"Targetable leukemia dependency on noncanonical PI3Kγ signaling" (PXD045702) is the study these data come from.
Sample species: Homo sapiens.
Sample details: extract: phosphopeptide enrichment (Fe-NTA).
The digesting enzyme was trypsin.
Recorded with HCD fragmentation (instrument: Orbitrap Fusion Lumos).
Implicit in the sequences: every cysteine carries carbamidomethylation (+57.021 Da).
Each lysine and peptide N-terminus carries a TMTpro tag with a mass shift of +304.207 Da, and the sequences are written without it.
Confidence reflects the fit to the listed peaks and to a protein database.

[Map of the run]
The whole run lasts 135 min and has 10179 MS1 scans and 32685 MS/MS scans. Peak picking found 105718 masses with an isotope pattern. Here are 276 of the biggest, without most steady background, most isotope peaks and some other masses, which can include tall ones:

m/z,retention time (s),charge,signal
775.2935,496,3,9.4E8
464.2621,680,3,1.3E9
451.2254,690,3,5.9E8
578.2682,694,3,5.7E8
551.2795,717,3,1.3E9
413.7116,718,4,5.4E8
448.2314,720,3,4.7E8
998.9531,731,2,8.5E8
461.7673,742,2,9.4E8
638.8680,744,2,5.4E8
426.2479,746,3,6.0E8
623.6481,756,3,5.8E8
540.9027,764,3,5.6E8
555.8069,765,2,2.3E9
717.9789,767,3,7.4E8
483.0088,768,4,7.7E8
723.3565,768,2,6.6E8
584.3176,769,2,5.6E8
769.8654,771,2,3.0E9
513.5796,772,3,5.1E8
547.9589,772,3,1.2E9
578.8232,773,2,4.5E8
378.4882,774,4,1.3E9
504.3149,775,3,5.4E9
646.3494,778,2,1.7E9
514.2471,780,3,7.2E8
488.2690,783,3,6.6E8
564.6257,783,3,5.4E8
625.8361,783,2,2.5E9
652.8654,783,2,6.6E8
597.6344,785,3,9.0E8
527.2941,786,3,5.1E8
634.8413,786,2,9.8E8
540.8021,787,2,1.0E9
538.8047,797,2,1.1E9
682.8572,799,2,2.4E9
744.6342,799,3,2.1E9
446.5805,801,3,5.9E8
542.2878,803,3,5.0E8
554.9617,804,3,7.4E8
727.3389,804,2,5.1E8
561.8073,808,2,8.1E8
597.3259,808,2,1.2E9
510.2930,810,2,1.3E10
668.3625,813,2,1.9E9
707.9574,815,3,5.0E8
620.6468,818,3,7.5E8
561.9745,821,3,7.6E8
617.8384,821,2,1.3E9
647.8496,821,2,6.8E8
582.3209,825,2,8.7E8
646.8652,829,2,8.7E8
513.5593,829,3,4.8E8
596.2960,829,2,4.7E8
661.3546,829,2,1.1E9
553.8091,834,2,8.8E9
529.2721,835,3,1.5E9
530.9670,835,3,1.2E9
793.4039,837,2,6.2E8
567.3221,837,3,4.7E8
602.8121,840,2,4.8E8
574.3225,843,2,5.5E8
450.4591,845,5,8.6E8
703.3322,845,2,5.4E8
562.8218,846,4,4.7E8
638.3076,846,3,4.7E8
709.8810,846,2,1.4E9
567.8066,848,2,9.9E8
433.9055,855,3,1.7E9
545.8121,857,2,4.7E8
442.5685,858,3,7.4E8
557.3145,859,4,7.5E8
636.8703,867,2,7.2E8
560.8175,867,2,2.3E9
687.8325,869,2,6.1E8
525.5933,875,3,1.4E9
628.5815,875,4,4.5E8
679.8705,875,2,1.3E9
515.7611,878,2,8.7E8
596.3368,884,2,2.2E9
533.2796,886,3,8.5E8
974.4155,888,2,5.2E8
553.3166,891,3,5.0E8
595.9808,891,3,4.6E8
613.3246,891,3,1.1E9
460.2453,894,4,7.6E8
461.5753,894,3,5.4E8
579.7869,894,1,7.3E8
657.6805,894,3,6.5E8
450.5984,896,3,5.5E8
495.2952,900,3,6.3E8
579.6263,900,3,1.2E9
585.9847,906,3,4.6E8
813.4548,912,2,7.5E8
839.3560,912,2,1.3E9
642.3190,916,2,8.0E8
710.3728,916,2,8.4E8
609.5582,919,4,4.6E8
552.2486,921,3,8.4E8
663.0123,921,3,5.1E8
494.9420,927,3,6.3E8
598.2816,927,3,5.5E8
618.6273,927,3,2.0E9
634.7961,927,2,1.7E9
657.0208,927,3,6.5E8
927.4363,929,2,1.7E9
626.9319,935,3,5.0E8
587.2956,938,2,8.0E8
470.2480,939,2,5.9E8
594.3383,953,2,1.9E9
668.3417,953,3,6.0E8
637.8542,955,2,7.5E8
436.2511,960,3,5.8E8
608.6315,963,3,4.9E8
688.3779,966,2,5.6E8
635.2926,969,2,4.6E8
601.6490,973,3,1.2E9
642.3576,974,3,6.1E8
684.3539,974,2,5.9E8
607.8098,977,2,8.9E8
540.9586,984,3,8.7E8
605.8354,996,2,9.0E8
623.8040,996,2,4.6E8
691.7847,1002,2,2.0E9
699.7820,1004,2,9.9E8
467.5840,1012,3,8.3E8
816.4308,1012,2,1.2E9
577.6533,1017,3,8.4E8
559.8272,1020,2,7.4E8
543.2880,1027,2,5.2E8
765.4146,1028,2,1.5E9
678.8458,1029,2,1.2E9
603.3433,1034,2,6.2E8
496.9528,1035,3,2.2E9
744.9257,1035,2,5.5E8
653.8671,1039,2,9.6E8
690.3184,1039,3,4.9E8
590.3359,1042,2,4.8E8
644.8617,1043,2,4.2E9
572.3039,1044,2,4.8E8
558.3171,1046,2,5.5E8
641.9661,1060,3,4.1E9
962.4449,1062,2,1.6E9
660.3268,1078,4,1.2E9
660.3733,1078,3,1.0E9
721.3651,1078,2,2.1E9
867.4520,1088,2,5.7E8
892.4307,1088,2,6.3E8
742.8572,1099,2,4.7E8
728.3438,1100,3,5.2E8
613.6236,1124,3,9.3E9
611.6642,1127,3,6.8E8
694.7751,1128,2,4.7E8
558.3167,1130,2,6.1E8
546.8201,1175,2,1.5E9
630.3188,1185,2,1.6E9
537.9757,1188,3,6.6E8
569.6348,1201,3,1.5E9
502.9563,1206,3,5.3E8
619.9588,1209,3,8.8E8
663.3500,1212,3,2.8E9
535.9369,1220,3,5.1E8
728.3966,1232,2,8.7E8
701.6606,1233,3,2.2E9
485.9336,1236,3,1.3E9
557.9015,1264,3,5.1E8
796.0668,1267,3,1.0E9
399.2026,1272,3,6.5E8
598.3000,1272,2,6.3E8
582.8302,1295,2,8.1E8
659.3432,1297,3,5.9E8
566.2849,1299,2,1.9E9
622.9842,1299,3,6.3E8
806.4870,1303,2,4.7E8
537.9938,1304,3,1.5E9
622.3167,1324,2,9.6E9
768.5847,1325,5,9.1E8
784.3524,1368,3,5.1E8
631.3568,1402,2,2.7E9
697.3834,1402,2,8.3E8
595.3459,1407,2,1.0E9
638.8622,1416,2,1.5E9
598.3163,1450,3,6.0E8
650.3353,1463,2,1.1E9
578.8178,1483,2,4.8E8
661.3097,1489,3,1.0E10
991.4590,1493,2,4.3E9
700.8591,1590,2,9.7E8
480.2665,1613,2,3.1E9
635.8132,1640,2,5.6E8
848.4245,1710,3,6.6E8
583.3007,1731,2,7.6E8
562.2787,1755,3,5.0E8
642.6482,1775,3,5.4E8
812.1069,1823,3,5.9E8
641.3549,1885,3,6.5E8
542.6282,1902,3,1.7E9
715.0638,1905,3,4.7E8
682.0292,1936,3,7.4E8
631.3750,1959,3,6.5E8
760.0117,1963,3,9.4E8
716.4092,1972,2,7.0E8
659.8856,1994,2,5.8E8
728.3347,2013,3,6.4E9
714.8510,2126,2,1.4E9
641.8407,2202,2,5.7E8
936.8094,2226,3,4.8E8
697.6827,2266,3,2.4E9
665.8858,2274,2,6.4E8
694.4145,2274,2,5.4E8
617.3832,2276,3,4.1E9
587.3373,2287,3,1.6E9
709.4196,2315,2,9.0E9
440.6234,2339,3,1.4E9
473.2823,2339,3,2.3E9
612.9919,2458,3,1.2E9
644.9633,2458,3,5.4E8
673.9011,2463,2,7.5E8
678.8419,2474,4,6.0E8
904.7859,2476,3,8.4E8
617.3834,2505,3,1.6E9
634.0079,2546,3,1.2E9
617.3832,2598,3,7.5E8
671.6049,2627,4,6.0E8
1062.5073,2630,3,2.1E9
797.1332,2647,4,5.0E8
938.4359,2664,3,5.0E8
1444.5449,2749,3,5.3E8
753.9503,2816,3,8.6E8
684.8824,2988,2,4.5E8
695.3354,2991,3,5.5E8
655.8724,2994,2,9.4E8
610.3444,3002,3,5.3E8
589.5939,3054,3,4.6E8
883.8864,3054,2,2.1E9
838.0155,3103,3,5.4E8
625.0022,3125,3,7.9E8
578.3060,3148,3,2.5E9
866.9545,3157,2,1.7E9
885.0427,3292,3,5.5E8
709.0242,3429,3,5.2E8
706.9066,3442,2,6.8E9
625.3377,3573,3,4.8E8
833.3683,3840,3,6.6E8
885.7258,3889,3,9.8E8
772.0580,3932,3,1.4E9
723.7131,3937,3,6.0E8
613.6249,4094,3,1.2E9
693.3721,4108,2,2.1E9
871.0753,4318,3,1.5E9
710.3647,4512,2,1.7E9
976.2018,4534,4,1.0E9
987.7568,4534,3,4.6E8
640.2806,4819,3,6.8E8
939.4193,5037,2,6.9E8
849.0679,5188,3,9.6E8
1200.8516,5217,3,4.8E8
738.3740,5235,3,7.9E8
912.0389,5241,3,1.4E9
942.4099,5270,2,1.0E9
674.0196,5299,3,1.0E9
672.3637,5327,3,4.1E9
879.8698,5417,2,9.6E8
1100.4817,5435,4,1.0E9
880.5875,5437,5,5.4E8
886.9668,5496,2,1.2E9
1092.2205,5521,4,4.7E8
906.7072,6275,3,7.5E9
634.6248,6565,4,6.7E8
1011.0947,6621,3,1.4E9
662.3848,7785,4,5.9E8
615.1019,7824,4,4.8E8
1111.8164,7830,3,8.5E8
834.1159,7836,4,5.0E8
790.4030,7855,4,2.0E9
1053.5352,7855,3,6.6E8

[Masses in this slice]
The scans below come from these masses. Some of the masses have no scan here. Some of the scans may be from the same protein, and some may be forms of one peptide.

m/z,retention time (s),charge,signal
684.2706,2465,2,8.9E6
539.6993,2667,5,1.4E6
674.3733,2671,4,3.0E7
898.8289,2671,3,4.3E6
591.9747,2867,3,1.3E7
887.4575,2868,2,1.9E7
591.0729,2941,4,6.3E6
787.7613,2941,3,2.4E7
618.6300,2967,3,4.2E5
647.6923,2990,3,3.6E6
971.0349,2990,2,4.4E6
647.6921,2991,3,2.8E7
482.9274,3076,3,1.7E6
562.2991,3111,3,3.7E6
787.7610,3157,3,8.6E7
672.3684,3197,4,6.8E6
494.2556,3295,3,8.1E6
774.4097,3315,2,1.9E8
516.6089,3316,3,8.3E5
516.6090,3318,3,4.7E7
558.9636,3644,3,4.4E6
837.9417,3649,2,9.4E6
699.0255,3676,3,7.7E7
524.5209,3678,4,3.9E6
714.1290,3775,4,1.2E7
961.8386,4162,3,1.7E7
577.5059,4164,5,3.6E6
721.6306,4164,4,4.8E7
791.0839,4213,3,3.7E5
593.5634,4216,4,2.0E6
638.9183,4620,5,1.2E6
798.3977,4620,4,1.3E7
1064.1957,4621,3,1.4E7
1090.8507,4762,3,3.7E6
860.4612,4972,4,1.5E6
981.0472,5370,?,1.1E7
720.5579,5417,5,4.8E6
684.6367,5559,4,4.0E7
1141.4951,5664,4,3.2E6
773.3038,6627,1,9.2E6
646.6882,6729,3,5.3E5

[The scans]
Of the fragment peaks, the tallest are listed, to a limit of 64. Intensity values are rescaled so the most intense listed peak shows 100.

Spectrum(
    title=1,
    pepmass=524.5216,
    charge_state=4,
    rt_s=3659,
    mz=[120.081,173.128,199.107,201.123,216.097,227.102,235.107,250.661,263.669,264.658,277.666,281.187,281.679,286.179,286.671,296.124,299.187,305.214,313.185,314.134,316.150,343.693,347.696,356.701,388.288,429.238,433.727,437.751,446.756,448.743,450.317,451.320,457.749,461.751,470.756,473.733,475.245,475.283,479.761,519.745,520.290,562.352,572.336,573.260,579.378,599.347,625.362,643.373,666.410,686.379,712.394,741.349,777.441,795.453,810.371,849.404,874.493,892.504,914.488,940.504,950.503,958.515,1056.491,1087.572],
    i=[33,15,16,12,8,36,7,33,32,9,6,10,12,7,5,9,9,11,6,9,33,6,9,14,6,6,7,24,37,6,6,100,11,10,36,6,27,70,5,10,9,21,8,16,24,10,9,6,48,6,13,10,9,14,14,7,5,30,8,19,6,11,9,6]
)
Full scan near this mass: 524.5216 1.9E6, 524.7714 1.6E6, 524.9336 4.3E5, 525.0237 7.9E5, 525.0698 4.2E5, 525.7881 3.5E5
First choice: TS(ph)PASLDFPESQK (confidence 0.85) or T(ph)SPASLDFPESQK (confidence 0.15)
The peaks do not settle the modification site.
Annotated peaks for the first candidate:
immonium F 120.081
int SL-CO 173.128
int PE-CO 199.107
int SL 201.123
int SQ 216.097
int PE 227.102
y2-NH3++ 281.679
int PES-H2O 296.124
cleaved tag 305.214
int PES 314.134
int SLD 316.150
y5-H2O++ 437.751
y5++ 446.756
y1+ 451.320
b2-H3PO4+ 475.283
y6++ 520.290
y2-NH3+ 562.352
b3-H3PO4+ 572.336
b2+ 573.260
y2+ 579.378
b4-H3PO4+ 643.373
y3+ 666.410
b4+ 741.349
y4-H2O+ 777.441
y4+ 795.453
b5-H2O+ 810.371
y5-H2O+ 874.493
y5+ 892.504
b7-H3PO4+ 958.515
b7+ 1056.491

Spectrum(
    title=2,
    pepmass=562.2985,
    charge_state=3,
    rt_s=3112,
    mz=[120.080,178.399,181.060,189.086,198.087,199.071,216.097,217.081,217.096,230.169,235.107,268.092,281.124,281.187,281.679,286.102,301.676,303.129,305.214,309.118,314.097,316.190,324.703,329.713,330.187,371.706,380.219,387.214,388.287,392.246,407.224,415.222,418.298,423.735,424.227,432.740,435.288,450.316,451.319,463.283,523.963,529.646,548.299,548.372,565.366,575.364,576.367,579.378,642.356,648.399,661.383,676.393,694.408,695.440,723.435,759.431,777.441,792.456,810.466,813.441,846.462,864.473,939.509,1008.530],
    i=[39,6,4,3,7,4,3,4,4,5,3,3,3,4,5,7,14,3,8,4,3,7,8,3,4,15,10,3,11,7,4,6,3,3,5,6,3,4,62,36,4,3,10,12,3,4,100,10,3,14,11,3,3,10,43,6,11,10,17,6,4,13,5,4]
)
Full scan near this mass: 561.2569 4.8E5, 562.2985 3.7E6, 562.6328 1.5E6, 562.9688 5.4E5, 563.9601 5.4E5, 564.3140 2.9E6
First choice: SALFSES(ph)QK (confidence 0.99)
Annotated peaks:
immonium F 120.080
int SE-CO 189.086
int SE-H2O 199.071
int SE 217.081
int FS-H2O 217.096
int FS 235.107
y2-NH3++ 281.679
cleaved tag 305.214
y3-H3PO4++ 324.703
b1+ 392.246
y5-H3PO4++ 432.740
a2+ 435.288
y1+ 451.319
b2+ 463.283
a3+ 548.372
b3+ 576.367
y2+ 579.378
y3-H3PO4+ 648.399
a4+ 695.440
b4+ 723.435
y4-H3PO4+ 777.441
b5-H2O+ 792.456
b5+ 810.466
y5-H3PO4+ 864.473
b6+ 939.509
b7-H3PO4+ 1008.530

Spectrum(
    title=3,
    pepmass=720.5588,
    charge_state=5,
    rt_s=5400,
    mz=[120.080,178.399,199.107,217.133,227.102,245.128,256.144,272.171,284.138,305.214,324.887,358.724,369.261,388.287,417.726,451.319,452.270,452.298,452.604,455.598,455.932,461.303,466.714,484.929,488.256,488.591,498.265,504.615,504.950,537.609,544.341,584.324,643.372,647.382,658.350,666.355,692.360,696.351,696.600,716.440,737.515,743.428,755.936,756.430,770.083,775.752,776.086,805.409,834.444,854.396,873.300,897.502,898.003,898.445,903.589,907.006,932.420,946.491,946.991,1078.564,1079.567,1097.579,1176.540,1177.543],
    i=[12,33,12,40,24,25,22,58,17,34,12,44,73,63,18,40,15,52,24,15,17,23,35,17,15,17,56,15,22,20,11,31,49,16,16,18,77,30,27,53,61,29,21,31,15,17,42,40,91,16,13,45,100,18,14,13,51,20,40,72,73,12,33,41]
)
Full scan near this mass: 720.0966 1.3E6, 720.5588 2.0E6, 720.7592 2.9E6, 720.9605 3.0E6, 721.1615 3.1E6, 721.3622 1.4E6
First choice: KPS(ph)PSES(ph)PEPWKPFPAVS(ph)PEPR (confidence 0.85) or KPS(ph)PS(ph)ESPEPWKPFPAVS(ph)PEPR (confidence 0.10) or KPSPS(ph)ES(ph)PEPWKPFPAVS(ph)PEPR (confidence 0.05)
The peaks do not settle the modification site.
Annotated peaks for the first candidate:
immonium F 120.080
int PE-CO 199.107
int PF-CO 217.133
int PE 227.102
int PF 245.128
int PW-CO 256.144
y2+ 272.171
int PW 284.138
cleaved tag 305.214
b1++ 369.261
y8-H3PO4++ 417.726
b3-H3PO4++ 452.298
y8++ 466.714
y4+ 498.265
b5-H3PO4++ 544.341
b5-H2O++ 584.324
y6-H3PO4+ 666.355
b7-H3PO4++ 692.360
int PWK 716.440
b1+ 737.515
y11-H3PO4++ 755.936
y11-H3PO4++ isotope 756.430
b9-H3PO4++ 805.409
y8-H3PO4+ 834.444
b9++ 854.396
y13-H3PO4++ 897.502
b3-H3PO4+ 903.589
y8+ 932.420
y13++ 946.491
y13++ isotope 946.991
y10-H3PO4+ 1078.564
y10-H3PO4+ isotope 1079.567
y10+ 1176.540
y10+ isotope 1177.543

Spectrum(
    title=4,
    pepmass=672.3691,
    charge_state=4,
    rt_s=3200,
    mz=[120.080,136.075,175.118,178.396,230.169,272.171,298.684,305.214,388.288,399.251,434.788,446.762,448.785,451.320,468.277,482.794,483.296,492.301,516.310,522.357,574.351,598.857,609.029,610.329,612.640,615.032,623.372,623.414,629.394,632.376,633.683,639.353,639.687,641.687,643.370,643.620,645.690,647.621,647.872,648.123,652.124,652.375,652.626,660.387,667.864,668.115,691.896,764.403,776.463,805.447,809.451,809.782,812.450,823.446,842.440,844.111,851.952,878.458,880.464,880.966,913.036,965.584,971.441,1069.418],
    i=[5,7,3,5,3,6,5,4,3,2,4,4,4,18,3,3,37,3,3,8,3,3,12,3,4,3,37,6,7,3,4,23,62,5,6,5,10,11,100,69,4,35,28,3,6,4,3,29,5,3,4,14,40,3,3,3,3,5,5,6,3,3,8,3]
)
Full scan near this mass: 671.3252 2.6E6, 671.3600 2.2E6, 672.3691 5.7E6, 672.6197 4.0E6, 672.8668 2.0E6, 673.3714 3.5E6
First choice: RPAPAVS(ph)PGSWKPGPPGSPR (confidence 0.98)
Annotated peaks:
y1+ 175.118
y2+ 272.171
cleaved tag 305.214
b5++ 399.251
b6++ 448.785
b7-H3PO4++ 483.296
y9++ 598.857
y6+ 610.329
b12+++ 641.687
precursor-H3PO4++++ 647.872
precursor-H3PO4++++ isotope 648.123
precursor-H2O++++ 667.864
precursor-NH3++++ 668.115
y10++ 691.896
y8+ 764.403
y13++ 812.450
b12-H3PO4++ 913.036
b7-H3PO4+ 965.584

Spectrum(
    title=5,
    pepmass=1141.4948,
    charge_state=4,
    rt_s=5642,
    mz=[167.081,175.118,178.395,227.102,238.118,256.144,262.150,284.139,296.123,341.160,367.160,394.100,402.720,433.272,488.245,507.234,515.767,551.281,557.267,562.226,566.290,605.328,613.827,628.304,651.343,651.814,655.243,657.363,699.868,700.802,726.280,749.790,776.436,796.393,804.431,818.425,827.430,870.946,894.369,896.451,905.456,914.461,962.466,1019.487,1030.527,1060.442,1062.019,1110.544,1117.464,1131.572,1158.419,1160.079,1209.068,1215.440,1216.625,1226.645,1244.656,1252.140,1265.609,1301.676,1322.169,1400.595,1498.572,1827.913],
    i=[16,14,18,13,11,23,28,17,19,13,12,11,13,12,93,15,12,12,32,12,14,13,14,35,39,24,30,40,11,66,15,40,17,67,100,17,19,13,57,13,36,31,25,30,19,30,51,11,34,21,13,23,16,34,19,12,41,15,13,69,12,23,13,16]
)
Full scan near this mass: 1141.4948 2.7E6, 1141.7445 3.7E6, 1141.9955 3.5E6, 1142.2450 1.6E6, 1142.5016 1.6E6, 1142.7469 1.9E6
First choice: QSHFPETLGPPSASSPES(ph)PVLAAS(ph)PEPWGPS(ph)PAAS(ph)PESR (confidence 0.75) or QSHFPETLGPPSASS(ph)PESPVLAAS(ph)PEPWGPS(ph)PAAS(ph)PESR (confidence 0.20)
The peaks do not settle the modification site.
Annotated peaks for the first candidate:
y1+ 175.118
int PE 227.102
int PW-CO 256.144
y2+ 262.150
int PW 284.139
int PWG 341.160
int PES(ph) 394.100
b4++ 402.720
b1+ 433.272
y4+ 488.245
b6++ 515.767
y5-H3PO4+ 557.267
b7++ 566.290
b8-H2O++ 613.827
y6-H3PO4+ 628.304
b9++ 651.343
y5+ 655.243
b3+ 657.363
b10++ 699.868
y13-H3PO4++ 700.802
y6+ 726.280
y13++ 749.790
a4+ 776.436
y8-H3PO4+ 796.393
b4+ 804.431
b13-H2O++ 818.425
b13++ 827.430
b14++ 870.946
y8+ 894.369
b15-H2O++ 905.456
b15++ 914.461
b6+ 1030.527
y10-H3PO4+ 1060.442
b18-H3PO4++ 1062.019
b19-H3PO4++ 1110.544
y11-H3PO4+ 1117.464
b7+ 1131.572
y10+ 1158.419
b20-H3PO4++ 1160.079
b20++ 1209.068
y11+ 1215.440
b21-H3PO4++ 1216.625
b8-H2O+ 1226.645
b8+ 1244.656
b22-H3PO4++ 1252.140
b21++ 1265.609
b9+ 1301.676
y13-H3PO4+ 1400.595
y13+ 1498.572
b15+ 1827.913

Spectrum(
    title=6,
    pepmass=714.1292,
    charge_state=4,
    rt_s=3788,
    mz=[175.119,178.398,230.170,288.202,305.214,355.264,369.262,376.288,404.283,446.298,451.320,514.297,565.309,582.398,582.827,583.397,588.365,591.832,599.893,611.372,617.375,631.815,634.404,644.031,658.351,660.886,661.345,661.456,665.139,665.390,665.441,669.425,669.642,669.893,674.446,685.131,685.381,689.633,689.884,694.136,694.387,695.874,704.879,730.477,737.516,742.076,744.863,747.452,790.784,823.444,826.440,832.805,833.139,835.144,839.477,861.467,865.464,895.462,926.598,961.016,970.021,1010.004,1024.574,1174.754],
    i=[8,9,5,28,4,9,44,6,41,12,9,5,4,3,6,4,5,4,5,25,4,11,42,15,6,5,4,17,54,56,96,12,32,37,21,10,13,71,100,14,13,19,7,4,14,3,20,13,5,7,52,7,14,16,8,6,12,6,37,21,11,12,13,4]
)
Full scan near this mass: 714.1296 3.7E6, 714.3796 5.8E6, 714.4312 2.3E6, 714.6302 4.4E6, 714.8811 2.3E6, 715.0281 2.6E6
First choice: KPGPPLS(ph)PEIRS(ph)PAGSPELR (confidence 0.99)
Annotated peaks:
y1+ 175.119
y2+ 288.202
cleaved tag 305.214
b1++ 369.262
b3++ 446.298
y4+ 514.297
y11-H3PO4++ 582.827
b6++ 599.893
y11++ 631.815
b7-H3PO4++ 634.404
y6+ 658.351
precursor-H3PO4++++ 689.633
precursor-H3PO4++++ isotope 689.884
y13-H3PO4++ 695.874
b1+ 737.516
y13++ 744.863
b9-H3PO4++ 747.452
y8+ 826.440
y9-H3PO4+ 895.462
y19-H3PO4++ 1010.004

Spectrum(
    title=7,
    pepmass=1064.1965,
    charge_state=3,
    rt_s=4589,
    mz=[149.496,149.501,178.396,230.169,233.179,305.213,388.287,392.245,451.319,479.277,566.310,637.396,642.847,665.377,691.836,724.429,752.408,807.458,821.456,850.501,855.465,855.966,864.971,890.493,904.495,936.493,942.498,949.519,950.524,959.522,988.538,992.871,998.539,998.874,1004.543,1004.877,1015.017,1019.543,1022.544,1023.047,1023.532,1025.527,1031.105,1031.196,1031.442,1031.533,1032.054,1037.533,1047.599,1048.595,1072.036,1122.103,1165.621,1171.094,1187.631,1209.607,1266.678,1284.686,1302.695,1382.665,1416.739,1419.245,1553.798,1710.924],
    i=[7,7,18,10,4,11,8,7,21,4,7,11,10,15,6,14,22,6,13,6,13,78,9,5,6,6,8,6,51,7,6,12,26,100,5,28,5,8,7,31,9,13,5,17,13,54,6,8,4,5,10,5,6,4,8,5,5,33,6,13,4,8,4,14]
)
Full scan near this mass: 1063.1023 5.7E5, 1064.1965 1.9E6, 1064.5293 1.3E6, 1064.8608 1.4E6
First choice: SSSVSPSSWKS(ph)PPAS(ph)PESWK (confidence 0.99)
Annotated peaks:
cleaved tag 305.213
b1+ 392.245
y1+ 451.319
b2+ 479.277
b3+ 566.310
y2+ 637.396
y9-H3PO4++ 642.847
b4+ 665.377
y9++ 691.836
y3+ 724.429
b5+ 752.408
b10++ 821.456
b11-H3PO4++ 855.966
b12-H3PO4++ 904.495
b7+ 936.493
y11-H3PO4++ 942.498
y5+ 950.524
b14-H3PO4++ 988.538
y6-H3PO4+ 1019.543
b8+ 1023.532
precursor-H3PO4+++ 1031.533
b14++ 1037.533
b15-H3PO4++ 1072.036
y15-H3PO4++ 1171.094
y8-H3PO4+ 1187.631
b9+ 1209.607
y9-H3PO4+ 1284.686
y9+ 1382.665
b11-H3PO4+ 1710.924

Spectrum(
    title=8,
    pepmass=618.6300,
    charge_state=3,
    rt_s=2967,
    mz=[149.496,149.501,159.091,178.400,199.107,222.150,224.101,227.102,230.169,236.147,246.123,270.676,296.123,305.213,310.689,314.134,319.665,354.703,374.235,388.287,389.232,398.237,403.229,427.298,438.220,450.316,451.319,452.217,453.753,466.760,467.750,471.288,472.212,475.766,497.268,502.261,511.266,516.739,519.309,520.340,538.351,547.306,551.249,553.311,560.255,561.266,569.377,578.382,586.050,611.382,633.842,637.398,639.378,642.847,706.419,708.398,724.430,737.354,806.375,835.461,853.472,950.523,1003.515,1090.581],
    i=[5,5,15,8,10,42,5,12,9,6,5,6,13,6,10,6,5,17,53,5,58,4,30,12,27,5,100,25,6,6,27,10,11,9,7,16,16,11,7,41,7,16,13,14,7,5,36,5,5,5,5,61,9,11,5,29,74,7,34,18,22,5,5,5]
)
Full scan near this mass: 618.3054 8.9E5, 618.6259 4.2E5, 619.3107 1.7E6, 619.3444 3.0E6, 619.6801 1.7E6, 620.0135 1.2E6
Relative to scan 7, the neutral mass is about 1336.70 Da lighter. Shared peaks include scan 7's y1+, y2+, y3+ and y5+.
First choice: S(ph)PPAS(ph)PESWK (confidence 0.99)
Annotated peaks:
immonium W 159.091
int PES-H2O 296.123
cleaved tag 305.213
y2-NH3++ 310.689
int PES 314.134
y1+ 451.319
y5-H2O++ 466.760
b2-H3PO4+ 471.288
b1+ 472.212
y5++ 475.766
b2-H2O+ 551.249
y2+ 637.398
b4-H3PO4+ 639.378
y9-H3PO4++ 642.847
y3-H2O+ 706.419
y3+ 724.430
b4+ 737.354
b5-H3PO4+ 806.375
y4-H2O+ 835.461
y4+ 853.472
y5+ 950.523
y7-H3PO4+ 1090.581

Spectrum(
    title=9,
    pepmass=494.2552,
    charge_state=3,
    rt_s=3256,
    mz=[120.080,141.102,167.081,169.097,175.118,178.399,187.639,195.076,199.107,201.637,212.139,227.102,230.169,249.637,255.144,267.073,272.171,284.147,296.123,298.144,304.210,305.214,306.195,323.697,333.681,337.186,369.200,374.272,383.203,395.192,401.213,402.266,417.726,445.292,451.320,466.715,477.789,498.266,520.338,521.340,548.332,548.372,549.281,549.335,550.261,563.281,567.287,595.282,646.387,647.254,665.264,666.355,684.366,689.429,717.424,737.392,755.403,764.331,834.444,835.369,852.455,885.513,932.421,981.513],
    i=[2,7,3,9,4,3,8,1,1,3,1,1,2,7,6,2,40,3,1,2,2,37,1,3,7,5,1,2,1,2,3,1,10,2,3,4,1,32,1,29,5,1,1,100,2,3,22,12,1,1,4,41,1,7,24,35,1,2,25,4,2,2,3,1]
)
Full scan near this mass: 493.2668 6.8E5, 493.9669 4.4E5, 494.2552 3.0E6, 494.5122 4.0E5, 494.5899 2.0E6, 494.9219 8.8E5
Relative to scan 3, the neutral mass is about 2118.01 Da lighter. The peaks in common include scan 3's y2+, y4+, y8+ and y8++.
First choice: PFPAVS(ph)PEPR (confidence 0.99)
Annotated peaks:
immonium F 120.080
int PA-CO 141.102
int PA 169.097
y1+ 175.118
int PE-CO 199.107
int PE 227.102
y4++ 249.637
y2-NH3+ 255.144
int VS(ph) 267.073
y2+ 272.171
y5-H3PO4++ 284.147
cleaved tag 305.214
y6-H3PO4++ 333.681
y7-H3PO4++ 369.200
a1+ 374.272
y3-H2O+ 383.203
y3+ 401.213
b1+ 402.266
y8-H3PO4++ 417.726
y8++ 466.715
y4+ 498.266
a2+ 521.340
b2+ 549.335
y5-H3PO4+ 567.287
b3+ 646.387
y5-H2O+ 647.254
y5+ 665.264
y6-H3PO4+ 666.355
a4+ 689.429
b4+ 717.424
y7-H3PO4+ 737.392
y6+ 764.331
y8-H3PO4+ 834.444
y7+ 835.369
b6-H3PO4+ 885.513
y8+ 932.421
y9-H3PO4+ 981.513

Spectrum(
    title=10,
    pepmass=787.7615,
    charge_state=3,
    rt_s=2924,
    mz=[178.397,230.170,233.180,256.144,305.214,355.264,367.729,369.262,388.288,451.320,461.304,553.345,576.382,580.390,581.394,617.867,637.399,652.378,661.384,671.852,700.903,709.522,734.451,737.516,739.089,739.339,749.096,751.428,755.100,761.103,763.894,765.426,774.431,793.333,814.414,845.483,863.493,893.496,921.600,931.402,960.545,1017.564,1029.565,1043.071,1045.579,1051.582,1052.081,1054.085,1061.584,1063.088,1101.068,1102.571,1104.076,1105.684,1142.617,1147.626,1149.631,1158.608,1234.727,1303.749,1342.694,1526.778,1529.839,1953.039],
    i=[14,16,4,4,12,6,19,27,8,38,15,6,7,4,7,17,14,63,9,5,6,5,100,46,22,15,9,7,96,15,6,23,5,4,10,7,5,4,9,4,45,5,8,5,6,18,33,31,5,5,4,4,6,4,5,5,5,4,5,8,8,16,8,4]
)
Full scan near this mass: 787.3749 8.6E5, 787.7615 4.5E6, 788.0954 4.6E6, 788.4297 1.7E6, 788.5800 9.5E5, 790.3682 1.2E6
First choice: KPSPSES(ph)PEPWK (confidence 0.99)
Annotated peaks:
cleaved tag 305.214
y3++ 367.729
b1++ 369.262
y1+ 451.320
b3++ 461.304
b5++ 553.345
b6++ 617.867
y2+ 637.399
b7-H3PO4++ 652.378
y9-H3PO4++ 671.852
b8-H3PO4++ 700.903
a1+ 709.522
y3+ 734.451
b1+ 737.516
precursor-H3PO4+++ 755.100
y11-H3PO4++ 763.894
b9-H3PO4++ 765.426
b9++ 814.414
y4-H2O+ 845.483
y4+ 863.493
b3+ 921.600
y5+ 960.545
y6-H3PO4+ 1029.565
b5+ 1105.684
y7-H3PO4+ 1158.608
b6+ 1234.727
b7-H3PO4+ 1303.749
y9-H3PO4+ 1342.694
y11-H3PO4+ 1526.778
b9-H3PO4+ 1529.839

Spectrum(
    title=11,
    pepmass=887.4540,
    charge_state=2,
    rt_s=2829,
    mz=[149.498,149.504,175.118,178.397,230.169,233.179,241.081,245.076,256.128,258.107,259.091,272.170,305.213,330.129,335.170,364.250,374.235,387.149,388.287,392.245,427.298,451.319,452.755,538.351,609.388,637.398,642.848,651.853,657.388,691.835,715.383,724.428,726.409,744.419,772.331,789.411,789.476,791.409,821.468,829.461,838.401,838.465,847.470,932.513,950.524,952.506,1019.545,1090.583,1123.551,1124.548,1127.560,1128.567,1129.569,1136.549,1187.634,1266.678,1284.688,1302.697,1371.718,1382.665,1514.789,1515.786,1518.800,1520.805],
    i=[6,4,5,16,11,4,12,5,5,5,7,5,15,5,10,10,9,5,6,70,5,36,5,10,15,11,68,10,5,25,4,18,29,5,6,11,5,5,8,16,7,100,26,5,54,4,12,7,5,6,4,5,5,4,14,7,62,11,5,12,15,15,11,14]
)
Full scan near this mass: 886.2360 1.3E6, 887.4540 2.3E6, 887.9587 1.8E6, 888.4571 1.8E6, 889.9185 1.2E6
Compared with scan 8, the neutral mass is about 79.97 Da lighter. Shared peaks include scan 8's y1+, y2+, y3+ and y5+. Shifted by that mass: scan 8's b1+ to 392.245, b4+ to 657.388.
First choice: SPPAS(ph)PESWK (confidence 0.99)
Annotated peaks:
cleaved tag 305.213
a1+ 364.250
b1+ 392.245
y1+ 451.319
y2+ 637.398
y9-H3PO4++ 642.848
b4+ 657.388
y9++ 691.835
y3+ 724.428
b5-H3PO4+ 726.409
precursor-H3PO4++ 838.465
y5-H2O+ 932.513
y5+ 950.524
b7-H3PO4+ 952.506
y6-H3PO4+ 1019.545
y7-H3PO4+ 1090.583
y8-H3PO4+ 1187.634
y9-H3PO4+ 1284.688
y9+ 1382.665

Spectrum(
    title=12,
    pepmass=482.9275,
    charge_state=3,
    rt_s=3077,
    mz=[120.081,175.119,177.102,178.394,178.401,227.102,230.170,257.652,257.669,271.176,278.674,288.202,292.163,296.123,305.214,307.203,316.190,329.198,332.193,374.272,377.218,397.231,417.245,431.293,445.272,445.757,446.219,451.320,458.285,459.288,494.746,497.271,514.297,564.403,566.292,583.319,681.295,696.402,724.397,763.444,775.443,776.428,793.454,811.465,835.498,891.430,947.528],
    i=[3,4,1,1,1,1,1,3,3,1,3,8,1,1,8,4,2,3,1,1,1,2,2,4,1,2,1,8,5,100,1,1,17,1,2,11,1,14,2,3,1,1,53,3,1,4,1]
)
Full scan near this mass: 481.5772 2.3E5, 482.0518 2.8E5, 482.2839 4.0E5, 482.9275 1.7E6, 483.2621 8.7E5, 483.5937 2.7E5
Against scan 6, this peptide measures about 1406.73 Da lighter. The peaks in common include scan 6's y1+, y2+ and y4+.
First choice: PGPPLS(ph)PEIR (confidence 0.99)
Annotated peaks:
y1+ 175.119
int PE 227.102
y4++ 257.652
y2-NH3+ 271.176
y2+ 288.202
y5-H3PO4++ 292.163
cleaved tag 305.214
a1+ 374.272
y7-H3PO4++ 397.231
y3+ 417.245
a2+ 431.293
y8-H3PO4++ 445.757
y7++ 446.219
b2+ 459.288
y8++ 494.746
y4-NH3+ 497.271
y4+ 514.297
y5-H3PO4+ 583.319
y5+ 681.295
y6-H3PO4+ 696.402
y7-H3PO4+ 793.454
b6-H3PO4+ 835.498
y7+ 891.430
y9-H3PO4+ 947.528

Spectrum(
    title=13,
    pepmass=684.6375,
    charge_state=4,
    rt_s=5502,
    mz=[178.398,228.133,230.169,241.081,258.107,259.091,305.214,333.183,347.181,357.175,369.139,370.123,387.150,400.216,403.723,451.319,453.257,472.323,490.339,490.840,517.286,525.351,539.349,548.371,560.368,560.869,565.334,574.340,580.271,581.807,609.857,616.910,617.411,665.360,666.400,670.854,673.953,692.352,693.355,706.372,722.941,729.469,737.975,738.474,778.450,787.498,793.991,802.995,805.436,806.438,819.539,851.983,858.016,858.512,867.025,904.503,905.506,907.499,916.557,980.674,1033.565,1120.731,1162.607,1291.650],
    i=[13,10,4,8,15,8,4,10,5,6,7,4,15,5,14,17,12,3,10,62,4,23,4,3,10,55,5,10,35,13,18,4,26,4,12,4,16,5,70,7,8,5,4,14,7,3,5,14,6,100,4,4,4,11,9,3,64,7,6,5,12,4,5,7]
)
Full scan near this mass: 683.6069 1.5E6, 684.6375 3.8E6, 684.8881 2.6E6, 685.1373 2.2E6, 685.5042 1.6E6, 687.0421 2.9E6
First choice: CDILVQEELLAS(ph)PKK (confidence 0.99)
Annotated peaks:
int VQ 228.133
int EE-H2O 241.081
int QE 258.107
int EE 259.091
cleaved tag 305.214
int VQE 357.175
int QEE-H2O 369.139
int QEE 387.150
y1+ 451.319
y3++ 490.840
y4-H3PO4++ 525.351
y5-H3PO4++ 560.869
y4-H2O++ 565.334
y4++ 574.340
b2+ 580.271
y5++ 609.857
y6-H3PO4++ 617.411
a3+ 665.360
y6++ 666.400
y7-H3PO4++ 673.953
b3+ 693.355
y7++ 722.941
y8-H3PO4++ 738.474
y8-H2O++ 778.450
y9-H3PO4++ 802.995
b4+ 806.438
y9++ 851.983
y10-H3PO4++ 867.025
b5+ 905.506
y10-NH3++ 907.499
y11-H3PO4++ 916.557
y3+ 980.674
b6+ 1033.565
y5-H3PO4+ 1120.731
b7+ 1162.607
b8+ 1291.650

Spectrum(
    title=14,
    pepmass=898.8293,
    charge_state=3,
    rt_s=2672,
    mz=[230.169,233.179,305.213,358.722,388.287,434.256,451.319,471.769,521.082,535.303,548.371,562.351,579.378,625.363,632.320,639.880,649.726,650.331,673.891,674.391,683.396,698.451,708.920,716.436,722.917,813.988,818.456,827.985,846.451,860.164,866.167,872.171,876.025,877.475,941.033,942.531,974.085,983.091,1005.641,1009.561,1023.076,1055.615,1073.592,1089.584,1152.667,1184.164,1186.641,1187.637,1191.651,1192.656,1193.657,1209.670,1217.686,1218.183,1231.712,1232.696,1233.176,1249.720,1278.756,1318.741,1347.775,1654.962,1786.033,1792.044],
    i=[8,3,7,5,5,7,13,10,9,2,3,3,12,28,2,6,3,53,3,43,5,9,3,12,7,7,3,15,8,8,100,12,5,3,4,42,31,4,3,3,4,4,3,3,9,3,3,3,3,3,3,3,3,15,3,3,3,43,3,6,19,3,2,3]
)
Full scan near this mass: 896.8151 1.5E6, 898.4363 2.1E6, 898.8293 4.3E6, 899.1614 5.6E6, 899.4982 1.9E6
First choice: ETDPVKS(ph)PPLPEHQK (confidence 0.99)
Annotated peaks:
cleaved tag 305.213
y3++ 358.722
b1+ 434.256
y1+ 451.319
y5++ 471.769
b2+ 535.303
y2-NH3+ 562.351
y2+ 579.378
y8++ 625.363
b3-H2O+ 632.320
b6++ 639.880
b3+ 650.331
b7-H3PO4++ 674.391
y3+ 716.436
b8-H3PO4++ 722.917
a5+ 818.456
b10-H3PO4++ 827.985
b5+ 846.451
precursor-H3PO4+++ 866.167
y10-H3PO4++ 876.025
b12-H3PO4++ 941.033
y5+ 942.531
y12-H3PO4++ 974.085
b13-H3PO4++ 1009.561
y12++ 1023.076
y6+ 1055.615
b14-H3PO4++ 1073.592
y7+ 1152.667
y8-H2O+ 1231.712
y8-NH3+ 1232.696
y8+ 1249.720
b6+ 1278.756
y9-H3PO4+ 1318.741
b7-H3PO4+ 1347.775
b10-H3PO4+ 1654.962

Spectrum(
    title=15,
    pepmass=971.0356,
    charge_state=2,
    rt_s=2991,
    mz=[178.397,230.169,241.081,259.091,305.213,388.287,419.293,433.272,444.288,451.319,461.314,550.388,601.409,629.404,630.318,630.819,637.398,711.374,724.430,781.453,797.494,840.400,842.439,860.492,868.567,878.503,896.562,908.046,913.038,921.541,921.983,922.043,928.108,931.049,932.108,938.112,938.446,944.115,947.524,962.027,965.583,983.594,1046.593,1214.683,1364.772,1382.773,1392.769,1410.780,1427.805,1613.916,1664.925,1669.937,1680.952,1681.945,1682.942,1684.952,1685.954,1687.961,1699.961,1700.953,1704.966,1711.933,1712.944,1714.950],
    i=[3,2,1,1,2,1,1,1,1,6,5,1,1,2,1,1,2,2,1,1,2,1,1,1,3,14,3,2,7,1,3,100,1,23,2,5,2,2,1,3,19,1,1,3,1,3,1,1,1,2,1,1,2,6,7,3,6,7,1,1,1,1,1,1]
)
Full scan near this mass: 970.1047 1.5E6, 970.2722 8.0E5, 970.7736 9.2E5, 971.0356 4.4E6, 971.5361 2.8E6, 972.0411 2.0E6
First choice: RPAPAVS(ph)PGSWK (confidence 0.99)
Annotated peaks:
cleaved tag 305.213
y1+ 451.319
b1+ 461.314
a3+ 601.409
b3+ 629.404
y2+ 637.398
y3+ 724.430
y4+ 781.453
b5+ 797.494
y5-H2O+ 860.492
a6+ 868.567
y5+ 878.503
b6+ 896.562
precursor-H3PO4++ 922.043
y6-H3PO4+ 947.524
precursor-H2O++ 962.027
b7-H3PO4+ 965.583
y7-H3PO4+ 1046.593
y9-H3PO4+ 1214.683
y11-H3PO4+ 1382.773
b11-H3PO4+ 1392.769

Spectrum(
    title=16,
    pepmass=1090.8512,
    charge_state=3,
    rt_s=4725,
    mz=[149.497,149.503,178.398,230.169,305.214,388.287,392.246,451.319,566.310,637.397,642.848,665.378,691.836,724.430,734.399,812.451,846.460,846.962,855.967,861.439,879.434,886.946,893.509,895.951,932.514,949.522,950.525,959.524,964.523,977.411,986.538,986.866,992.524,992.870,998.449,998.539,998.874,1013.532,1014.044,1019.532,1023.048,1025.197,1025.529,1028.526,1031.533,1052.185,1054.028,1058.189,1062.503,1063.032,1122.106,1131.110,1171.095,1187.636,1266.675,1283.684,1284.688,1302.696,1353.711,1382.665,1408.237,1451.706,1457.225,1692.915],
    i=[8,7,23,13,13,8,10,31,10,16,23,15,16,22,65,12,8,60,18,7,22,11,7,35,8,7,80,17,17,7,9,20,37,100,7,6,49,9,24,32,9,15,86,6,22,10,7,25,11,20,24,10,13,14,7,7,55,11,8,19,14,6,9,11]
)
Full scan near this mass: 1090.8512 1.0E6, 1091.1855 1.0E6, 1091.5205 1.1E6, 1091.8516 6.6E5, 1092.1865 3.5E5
Relative to scan 7, the neutral mass is about 79.96 Da heavier. Shared peaks include scan 7's b3+, b4+, y1+, y2+, y3+, y5+, y9+ and y9++. Shifted by that mass, divided by the ion's charge: scan 7's b10++ to 861.439.
First choice: SSSVS(ph)PSSWKS(ph)PPAS(ph)PESWK (confidence 0.99)
Annotated peaks:
cleaved tag 305.214
b1+ 392.246
y1+ 451.319
b3+ 566.310
y2+ 637.397
y9-H3PO4++ 642.848
b4+ 665.378
y9++ 691.836
y3+ 724.430
b5-H3PO4+ 734.399
b10-H3PO4++ 812.451
b10++ 861.439
b11-H3PO4++ 895.951
y5-H2O+ 932.514
y5+ 950.525
b7-H2O+ 998.449
b14-H3PO4++ 1028.526
precursor-H3PO4+++ 1058.189
y15-H3PO4++ 1171.095
y8-H3PO4+ 1187.636
y9-H3PO4+ 1284.688
y9+ 1382.665

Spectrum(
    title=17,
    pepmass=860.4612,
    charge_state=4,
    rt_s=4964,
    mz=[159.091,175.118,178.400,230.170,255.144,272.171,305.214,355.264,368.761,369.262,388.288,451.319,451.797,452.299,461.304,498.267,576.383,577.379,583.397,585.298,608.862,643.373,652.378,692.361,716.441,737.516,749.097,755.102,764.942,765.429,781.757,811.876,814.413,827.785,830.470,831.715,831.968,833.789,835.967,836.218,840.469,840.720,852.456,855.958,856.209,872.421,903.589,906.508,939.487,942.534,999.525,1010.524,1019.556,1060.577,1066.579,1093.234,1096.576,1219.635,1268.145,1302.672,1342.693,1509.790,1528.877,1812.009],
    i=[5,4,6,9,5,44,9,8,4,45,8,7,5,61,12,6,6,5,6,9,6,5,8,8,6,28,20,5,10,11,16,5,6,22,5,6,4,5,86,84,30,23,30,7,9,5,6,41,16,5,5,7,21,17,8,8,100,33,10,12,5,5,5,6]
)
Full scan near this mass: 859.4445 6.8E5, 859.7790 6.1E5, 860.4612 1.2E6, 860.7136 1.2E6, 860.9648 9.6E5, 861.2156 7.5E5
Against scan 3, the neutral mass is about 159.94 Da lighter. The peaks in common include that scan's b1+, b1++, y2+ and y4+.
First choice: KPS(ph)PSESPEPWKPFPAVSPEPR (confidence 0.95)
Annotated peaks:
immonium W 159.091
y1+ 175.118
y2-NH3+ 255.144
y2+ 272.171
cleaved tag 305.214
b1++ 369.262
b3-H3PO4++ 452.299
y4+ 498.267
y5+ 585.298
b6-H3PO4++ 608.862
b7-H3PO4++ 652.378
b7-H2O++ 692.361
int PWK 716.441
b1+ 737.516
y11++ 764.942
b9-H3PO4++ 765.429
b12+++ 781.757
b9++ 814.413
precursor-H3PO4++++ 835.967
precursor-H3PO4++++ isotope 836.218
y8+ 852.456
precursor-H2O++++ 855.958
precursor-NH3++++ 856.209
b3-H3PO4+ 903.589
y13++ 906.508
int PEPWK 942.534
y9+ 999.525
y15++ 1019.556
y10+ 1096.576
y19++ 1219.635
y21-H3PO4++ 1302.672
y11+ 1528.877
y13+ 1812.009

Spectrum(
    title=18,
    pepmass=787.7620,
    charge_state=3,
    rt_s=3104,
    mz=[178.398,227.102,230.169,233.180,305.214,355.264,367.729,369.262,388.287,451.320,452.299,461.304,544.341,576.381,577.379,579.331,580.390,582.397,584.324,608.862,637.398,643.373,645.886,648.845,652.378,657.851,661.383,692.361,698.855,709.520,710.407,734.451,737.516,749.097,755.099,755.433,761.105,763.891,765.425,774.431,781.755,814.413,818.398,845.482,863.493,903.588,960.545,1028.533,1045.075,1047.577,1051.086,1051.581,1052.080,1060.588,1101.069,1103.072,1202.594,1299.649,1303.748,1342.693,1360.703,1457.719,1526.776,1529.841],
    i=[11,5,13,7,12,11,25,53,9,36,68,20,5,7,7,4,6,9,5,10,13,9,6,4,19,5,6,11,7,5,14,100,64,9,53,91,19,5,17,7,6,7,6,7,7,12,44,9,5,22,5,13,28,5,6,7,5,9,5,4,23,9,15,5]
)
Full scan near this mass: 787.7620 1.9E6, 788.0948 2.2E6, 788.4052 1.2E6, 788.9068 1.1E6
The same precursor as scan 10, but 3 min later. A modification may sit on another residue here, which would move the fragments between the two sites. Shared peaks include that scan's b1++, b9++, y1+, y2+, y3+, y3++, y4+ and y5+.
First choice: KPS(ph)PSESPEPWK (confidence 0.98)
Annotated peaks:
int PE 227.102
cleaved tag 305.214
y3++ 367.729
b1++ 369.262
y1+ 451.320
b3-H3PO4++ 452.299
b5-H3PO4++ 544.341
b5-H2O++ 584.324
b6-H3PO4++ 608.862
y2+ 637.398
b6-H2O++ 648.845
b7-H3PO4++ 652.378
b6++ 657.851
b7-H2O++ 692.361
a1+ 709.520
y3+ 734.451
b1+ 737.516
precursor-H3PO4+++ 755.099
precursor-H3PO4+++ isotope 755.433
y11-H3PO4++ 763.891
b9-H3PO4++ 765.425
precursor-H2O+++ 781.755
b9++ 814.413
y4-H2O+ 845.482
y4+ 863.493
b3-H3PO4+ 903.588
y5+ 960.545
y6+ 1047.577
b7-H3PO4+ 1303.748
y9-H2O+ 1342.693
y9+ 1360.703
y11-H3PO4+ 1526.776
b9-H3PO4+ 1529.841

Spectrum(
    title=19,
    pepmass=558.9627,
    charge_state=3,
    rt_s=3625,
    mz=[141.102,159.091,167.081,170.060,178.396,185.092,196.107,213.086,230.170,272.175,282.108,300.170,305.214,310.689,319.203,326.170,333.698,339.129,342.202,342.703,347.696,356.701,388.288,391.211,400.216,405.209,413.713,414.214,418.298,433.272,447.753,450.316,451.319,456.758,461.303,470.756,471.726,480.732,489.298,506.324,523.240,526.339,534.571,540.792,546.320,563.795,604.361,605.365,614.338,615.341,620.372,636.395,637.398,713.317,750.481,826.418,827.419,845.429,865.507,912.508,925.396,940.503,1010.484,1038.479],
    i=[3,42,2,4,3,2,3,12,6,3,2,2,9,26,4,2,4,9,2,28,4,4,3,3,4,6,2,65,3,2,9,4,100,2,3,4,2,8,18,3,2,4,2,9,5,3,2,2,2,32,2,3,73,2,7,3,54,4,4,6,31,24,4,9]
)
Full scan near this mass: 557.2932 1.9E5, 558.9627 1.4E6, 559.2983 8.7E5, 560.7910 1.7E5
First choice: PSGS(ph)PDLWK (confidence 0.99)
Annotated peaks:
immonium W 159.091
int PD-CO 185.092
int PD 213.086
int LW-CO 272.175
int LW 300.170
cleaved tag 305.214
y2-NH3++ 310.689
y2++ 319.203
int PDL 326.170
y1+ 451.319
a2+ 461.303
b2+ 489.298
b3+ 546.320
b4-H3PO4+ 615.341
y2-NH3+ 620.372
y2+ 637.398
b4+ 713.317
y3+ 750.481
b6-H3PO4+ 827.419
y4+ 865.507
b6+ 925.396
b7-H3PO4+ 940.503
a7+ 1010.484
b7+ 1038.479

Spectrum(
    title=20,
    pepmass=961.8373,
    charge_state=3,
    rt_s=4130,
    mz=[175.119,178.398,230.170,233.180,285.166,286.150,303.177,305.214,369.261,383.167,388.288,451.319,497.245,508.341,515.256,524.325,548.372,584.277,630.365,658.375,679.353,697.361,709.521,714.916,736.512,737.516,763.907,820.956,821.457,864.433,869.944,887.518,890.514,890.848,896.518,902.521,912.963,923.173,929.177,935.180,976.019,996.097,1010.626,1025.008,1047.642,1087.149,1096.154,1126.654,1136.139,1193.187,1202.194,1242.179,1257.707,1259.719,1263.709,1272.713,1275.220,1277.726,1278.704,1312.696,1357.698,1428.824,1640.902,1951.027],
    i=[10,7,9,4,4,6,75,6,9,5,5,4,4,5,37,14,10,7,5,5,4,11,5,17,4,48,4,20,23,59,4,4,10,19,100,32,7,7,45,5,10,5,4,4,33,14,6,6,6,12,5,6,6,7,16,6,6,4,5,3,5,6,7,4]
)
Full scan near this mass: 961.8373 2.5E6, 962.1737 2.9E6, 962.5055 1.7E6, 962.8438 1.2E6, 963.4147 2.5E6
First choice: KPSGS(ph)PDLWKLS(ph)PDQR (confidence 0.95)
Annotated peaks:
y1+ 175.119
y2-H2O+ 285.166
y2-NH3+ 286.150
y2+ 303.177
cleaved tag 305.214
b1++ 369.261
y4-H2O+ 497.245
y4+ 515.256
b5-H3PO4++ 524.325
y5-H3PO4+ 584.277
b7-H3PO4++ 630.365
y8-H3PO4++ 658.375
b7++ 679.353
y6-H3PO4+ 697.361
a1+ 709.521
y9-H3PO4++ 714.916
b1+ 737.516
y9++ 763.907
y11-H3PO4++ 820.956
y11-H3PO4++ isotope 821.457
y11++ 869.944
precursor-H3PO4+++ 929.177
b10-H3PO4++ 996.097
y15-H3PO4++ 1025.008
b5-H3PO4+ 1047.642
b12-H3PO4++ 1136.139
b14-H3PO4++ 1242.179
b7-H3PO4+ 1259.719
b7+ 1357.698
y9-H3PO4+ 1428.824
y11-H3PO4+ 1640.902

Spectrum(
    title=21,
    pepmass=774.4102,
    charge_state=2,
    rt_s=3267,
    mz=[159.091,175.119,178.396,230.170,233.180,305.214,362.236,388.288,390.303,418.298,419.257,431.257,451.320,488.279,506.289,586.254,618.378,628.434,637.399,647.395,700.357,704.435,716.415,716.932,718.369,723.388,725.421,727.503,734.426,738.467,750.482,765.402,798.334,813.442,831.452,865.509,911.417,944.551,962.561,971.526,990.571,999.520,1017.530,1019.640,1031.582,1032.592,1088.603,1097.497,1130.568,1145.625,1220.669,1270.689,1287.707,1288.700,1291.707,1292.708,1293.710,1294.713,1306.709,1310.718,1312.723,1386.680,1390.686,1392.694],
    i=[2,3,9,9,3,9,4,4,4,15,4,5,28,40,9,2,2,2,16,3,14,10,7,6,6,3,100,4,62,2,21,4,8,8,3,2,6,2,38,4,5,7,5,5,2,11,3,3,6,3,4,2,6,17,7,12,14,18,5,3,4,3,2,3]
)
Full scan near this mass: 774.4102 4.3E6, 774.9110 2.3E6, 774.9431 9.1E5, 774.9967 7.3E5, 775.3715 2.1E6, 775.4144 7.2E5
First choice: GGS(ph)PDLWK (confidence 0.99)
Annotated peaks:
immonium W 159.091
cleaved tag 305.214
b1+ 362.236
b2+ 419.257
y1+ 451.320
b3-H3PO4+ 488.279
b3+ 586.254
y2+ 637.399
b5-H3PO4+ 700.357
precursor-H3PO4++ 725.421
y3+ 750.482
precursor-H2O++ 765.402
b5+ 798.334
b6-H3PO4+ 813.442
y4+ 865.509
b6+ 911.417
y5-H2O+ 944.551
y5+ 962.561
b7-H3PO4+ 999.520
y6-H3PO4+ 1031.582
y7-H3PO4+ 1088.603
b7+ 1097.497

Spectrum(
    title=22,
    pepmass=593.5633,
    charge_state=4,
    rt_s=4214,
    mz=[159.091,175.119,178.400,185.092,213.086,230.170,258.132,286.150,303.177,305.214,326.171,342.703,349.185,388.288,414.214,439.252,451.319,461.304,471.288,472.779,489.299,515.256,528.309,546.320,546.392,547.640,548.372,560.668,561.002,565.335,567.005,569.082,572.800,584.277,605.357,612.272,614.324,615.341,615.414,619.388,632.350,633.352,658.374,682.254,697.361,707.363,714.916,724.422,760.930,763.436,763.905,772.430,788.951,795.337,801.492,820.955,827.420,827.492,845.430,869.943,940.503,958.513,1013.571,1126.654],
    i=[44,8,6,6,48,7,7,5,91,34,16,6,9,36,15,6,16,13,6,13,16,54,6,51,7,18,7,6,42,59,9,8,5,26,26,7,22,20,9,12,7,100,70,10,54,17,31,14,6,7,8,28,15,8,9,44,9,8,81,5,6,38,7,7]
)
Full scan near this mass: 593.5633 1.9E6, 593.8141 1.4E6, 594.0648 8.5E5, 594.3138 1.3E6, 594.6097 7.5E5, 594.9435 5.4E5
Against scan 20, this peptide measures about 512.27 Da lighter. Shared peaks include that scan's y1+, y2+, y4+, y9++ and y11++. Moved by the same mass: scan 20's b7+ to 845.430 (b6+ here).
First choice: PSGSPDLWKLS(ph)PDQR (confidence 0.99)
Annotated peaks:
immonium W 159.091
y1+ 175.119
int SP 185.092
int PD 213.086
y4++ 258.132
y2-NH3+ 286.150
y2+ 303.177
cleaved tag 305.214
int PDL 326.171
y6-H3PO4++ 349.185
a2+ 461.304
b2-H2O+ 471.288
b2+ 489.299
y4+ 515.256
b3-H2O+ 528.309
b3+ 546.320
int KL 546.392
y7-H3PO4++ 565.335
y5-H3PO4+ 584.277
a4+ 605.357
y7++ 614.324
b4-H2O+ 615.341
int WK 619.388
b4+ 633.352
y8-H3PO4++ 658.374
y5+ 682.254
y6-H3PO4+ 697.361
y8++ 707.363
y9-H3PO4++ 714.916
y9++ 763.905
y10-H3PO4++ 772.430
b9++ 788.951
y6+ 795.337
y11-H3PO4++ 820.955
b6-H2O+ 827.420
b6+ 845.430
y11++ 869.943
b7-H2O+ 940.503
b7+ 958.513

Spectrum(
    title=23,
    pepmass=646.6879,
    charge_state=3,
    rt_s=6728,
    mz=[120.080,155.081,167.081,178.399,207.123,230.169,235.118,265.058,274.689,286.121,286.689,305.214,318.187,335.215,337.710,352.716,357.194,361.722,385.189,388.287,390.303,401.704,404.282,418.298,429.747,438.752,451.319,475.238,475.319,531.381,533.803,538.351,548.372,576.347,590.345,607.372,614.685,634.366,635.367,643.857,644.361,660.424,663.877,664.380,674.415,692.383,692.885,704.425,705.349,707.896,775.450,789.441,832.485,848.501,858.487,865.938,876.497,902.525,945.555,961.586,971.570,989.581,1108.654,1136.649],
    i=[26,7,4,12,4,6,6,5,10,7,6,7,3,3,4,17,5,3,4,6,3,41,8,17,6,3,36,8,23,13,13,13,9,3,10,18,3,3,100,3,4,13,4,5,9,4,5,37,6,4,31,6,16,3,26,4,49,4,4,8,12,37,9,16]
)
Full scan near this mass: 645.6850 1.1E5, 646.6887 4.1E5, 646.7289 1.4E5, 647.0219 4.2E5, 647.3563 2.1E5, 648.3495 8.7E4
First choice: LLEDTLFPS(ph)SK (confidence 0.98)
Annotated peaks:
immonium F 120.080
int PS(ph) 265.058
cleaved tag 305.214
y4-H3PO4++ 352.716
a1+ 390.303
y4++ 401.704
b1+ 418.298
y1+ 451.319
y5++ 475.238
b2+ 531.381
y2+ 538.351
y3-H3PO4+ 607.372
b3+ 660.424
y4-H3PO4+ 704.425
y3+ 705.349
b4+ 775.450
a5+ 848.501
b5-H2O+ 858.487
b5+ 876.497
a6+ 961.586
b6-H2O+ 971.570
b6+ 989.581
a7+ 1108.654
b7+ 1136.649

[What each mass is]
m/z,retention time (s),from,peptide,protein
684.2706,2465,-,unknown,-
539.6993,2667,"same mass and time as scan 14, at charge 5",ETDPVKS(ph)PPLPEHQK,CHAMP1
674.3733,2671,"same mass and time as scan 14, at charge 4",ETDPVKS(ph)PPLPEHQK,CHAMP1
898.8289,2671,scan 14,ETDPVKS(ph)PPLPEHQK,CHAMP1
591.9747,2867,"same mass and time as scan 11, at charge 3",SPPAS(ph)PESWK,CHAMP1
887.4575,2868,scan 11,SPPAS(ph)PESWK,CHAMP1
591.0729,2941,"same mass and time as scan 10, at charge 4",KPSPSES(ph)PEPWK,CHAMP1
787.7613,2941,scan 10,KPSPSES(ph)PEPWK,CHAMP1
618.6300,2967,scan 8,S(ph)PPAS(ph)PESWK,CHAMP1
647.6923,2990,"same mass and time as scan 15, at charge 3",RPAPAVS(ph)PGSWK,CHAMP1
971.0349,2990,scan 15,RPAPAVS(ph)PGSWK,CHAMP1
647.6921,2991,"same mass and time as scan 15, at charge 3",RPAPAVS(ph)PGSWK,CHAMP1
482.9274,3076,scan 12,PGPPLS(ph)PEIR,CHAMP1
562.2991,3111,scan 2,SALFSES(ph)QK,CHAMP1
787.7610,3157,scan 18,KPS(ph)PSESPEPWK,CHAMP1
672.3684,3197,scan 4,RPAPAVS(ph)PGSWKPGPPGSPR,CHAMP1
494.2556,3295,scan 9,PFPAVS(ph)PEPR,CHAMP1
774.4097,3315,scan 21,GGS(ph)PDLWK,CHAMP1
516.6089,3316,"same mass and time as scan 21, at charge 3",GGS(ph)PDLWK,CHAMP1
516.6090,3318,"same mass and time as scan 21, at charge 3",GGS(ph)PDLWK,CHAMP1
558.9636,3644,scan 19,PSGS(ph)PDLWK,CHAMP1
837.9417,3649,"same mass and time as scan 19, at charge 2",PSGS(ph)PDLWK,CHAMP1
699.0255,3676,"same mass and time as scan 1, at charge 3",TS(ph)PASLDFPESQK (site uncertain),CHAMP1
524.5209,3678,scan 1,TS(ph)PASLDFPESQK (site uncertain),CHAMP1
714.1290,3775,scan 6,KPGPPLS(ph)PEIRS(ph)PAGSPELR,CHAMP1
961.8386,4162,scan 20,KPSGS(ph)PDLWKLS(ph)PDQR,CHAMP1
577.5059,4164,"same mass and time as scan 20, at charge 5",KPSGS(ph)PDLWKLS(ph)PDQR,CHAMP1
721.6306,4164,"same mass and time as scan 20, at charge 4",KPSGS(ph)PDLWKLS(ph)PDQR,CHAMP1
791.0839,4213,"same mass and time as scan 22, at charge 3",PSGSPDLWKLS(ph)PDQR,CHAMP1
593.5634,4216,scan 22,PSGSPDLWKLS(ph)PDQR,CHAMP1
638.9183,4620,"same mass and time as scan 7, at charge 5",SSSVSPSSWKS(ph)PPAS(ph)PESWK,CHAMP1
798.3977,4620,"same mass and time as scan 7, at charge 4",SSSVSPSSWKS(ph)PPAS(ph)PESWK,CHAMP1
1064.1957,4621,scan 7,SSSVSPSSWKS(ph)PPAS(ph)PESWK,CHAMP1
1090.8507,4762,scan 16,SSSVS(ph)PSSWKS(ph)PPAS(ph)PESWK,CHAMP1
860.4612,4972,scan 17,KPS(ph)PSESPEPWKPFPAVSPEPR,CHAMP1
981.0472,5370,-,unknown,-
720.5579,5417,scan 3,KPS(ph)PSES(ph)PEPWKPFPAVS(ph)PEPR (site uncertain),CHAMP1
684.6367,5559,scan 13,CDILVQEELLAS(ph)PKK,CHAMP1
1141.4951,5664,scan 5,QSHFPETLGPPSASSPES(ph)PVLAAS(ph)PEPWGPS(ph)PAAS(ph)PESR (site uncertain),CHAMP1
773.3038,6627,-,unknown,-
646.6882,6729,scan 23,LLEDTLFPS(ph)SK,CHAMP1

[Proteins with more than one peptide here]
- Scans 1, 2, 3, 4, 5, 6, 7, 8, 9, 10, 11, 12, 13, 14, 15, 16, 17, 18, 19, 20, 21, 22 and 23: 19 peptides of Chromosome alignment-maintaining phosphoprotein 1 (CHAMP1, Q96JM3). These scans cover residues 102-116, 230-268, 280-321, 372-391, 421-456, 458-470, 474-481, 566-574 and 592-617 of its 812 residues.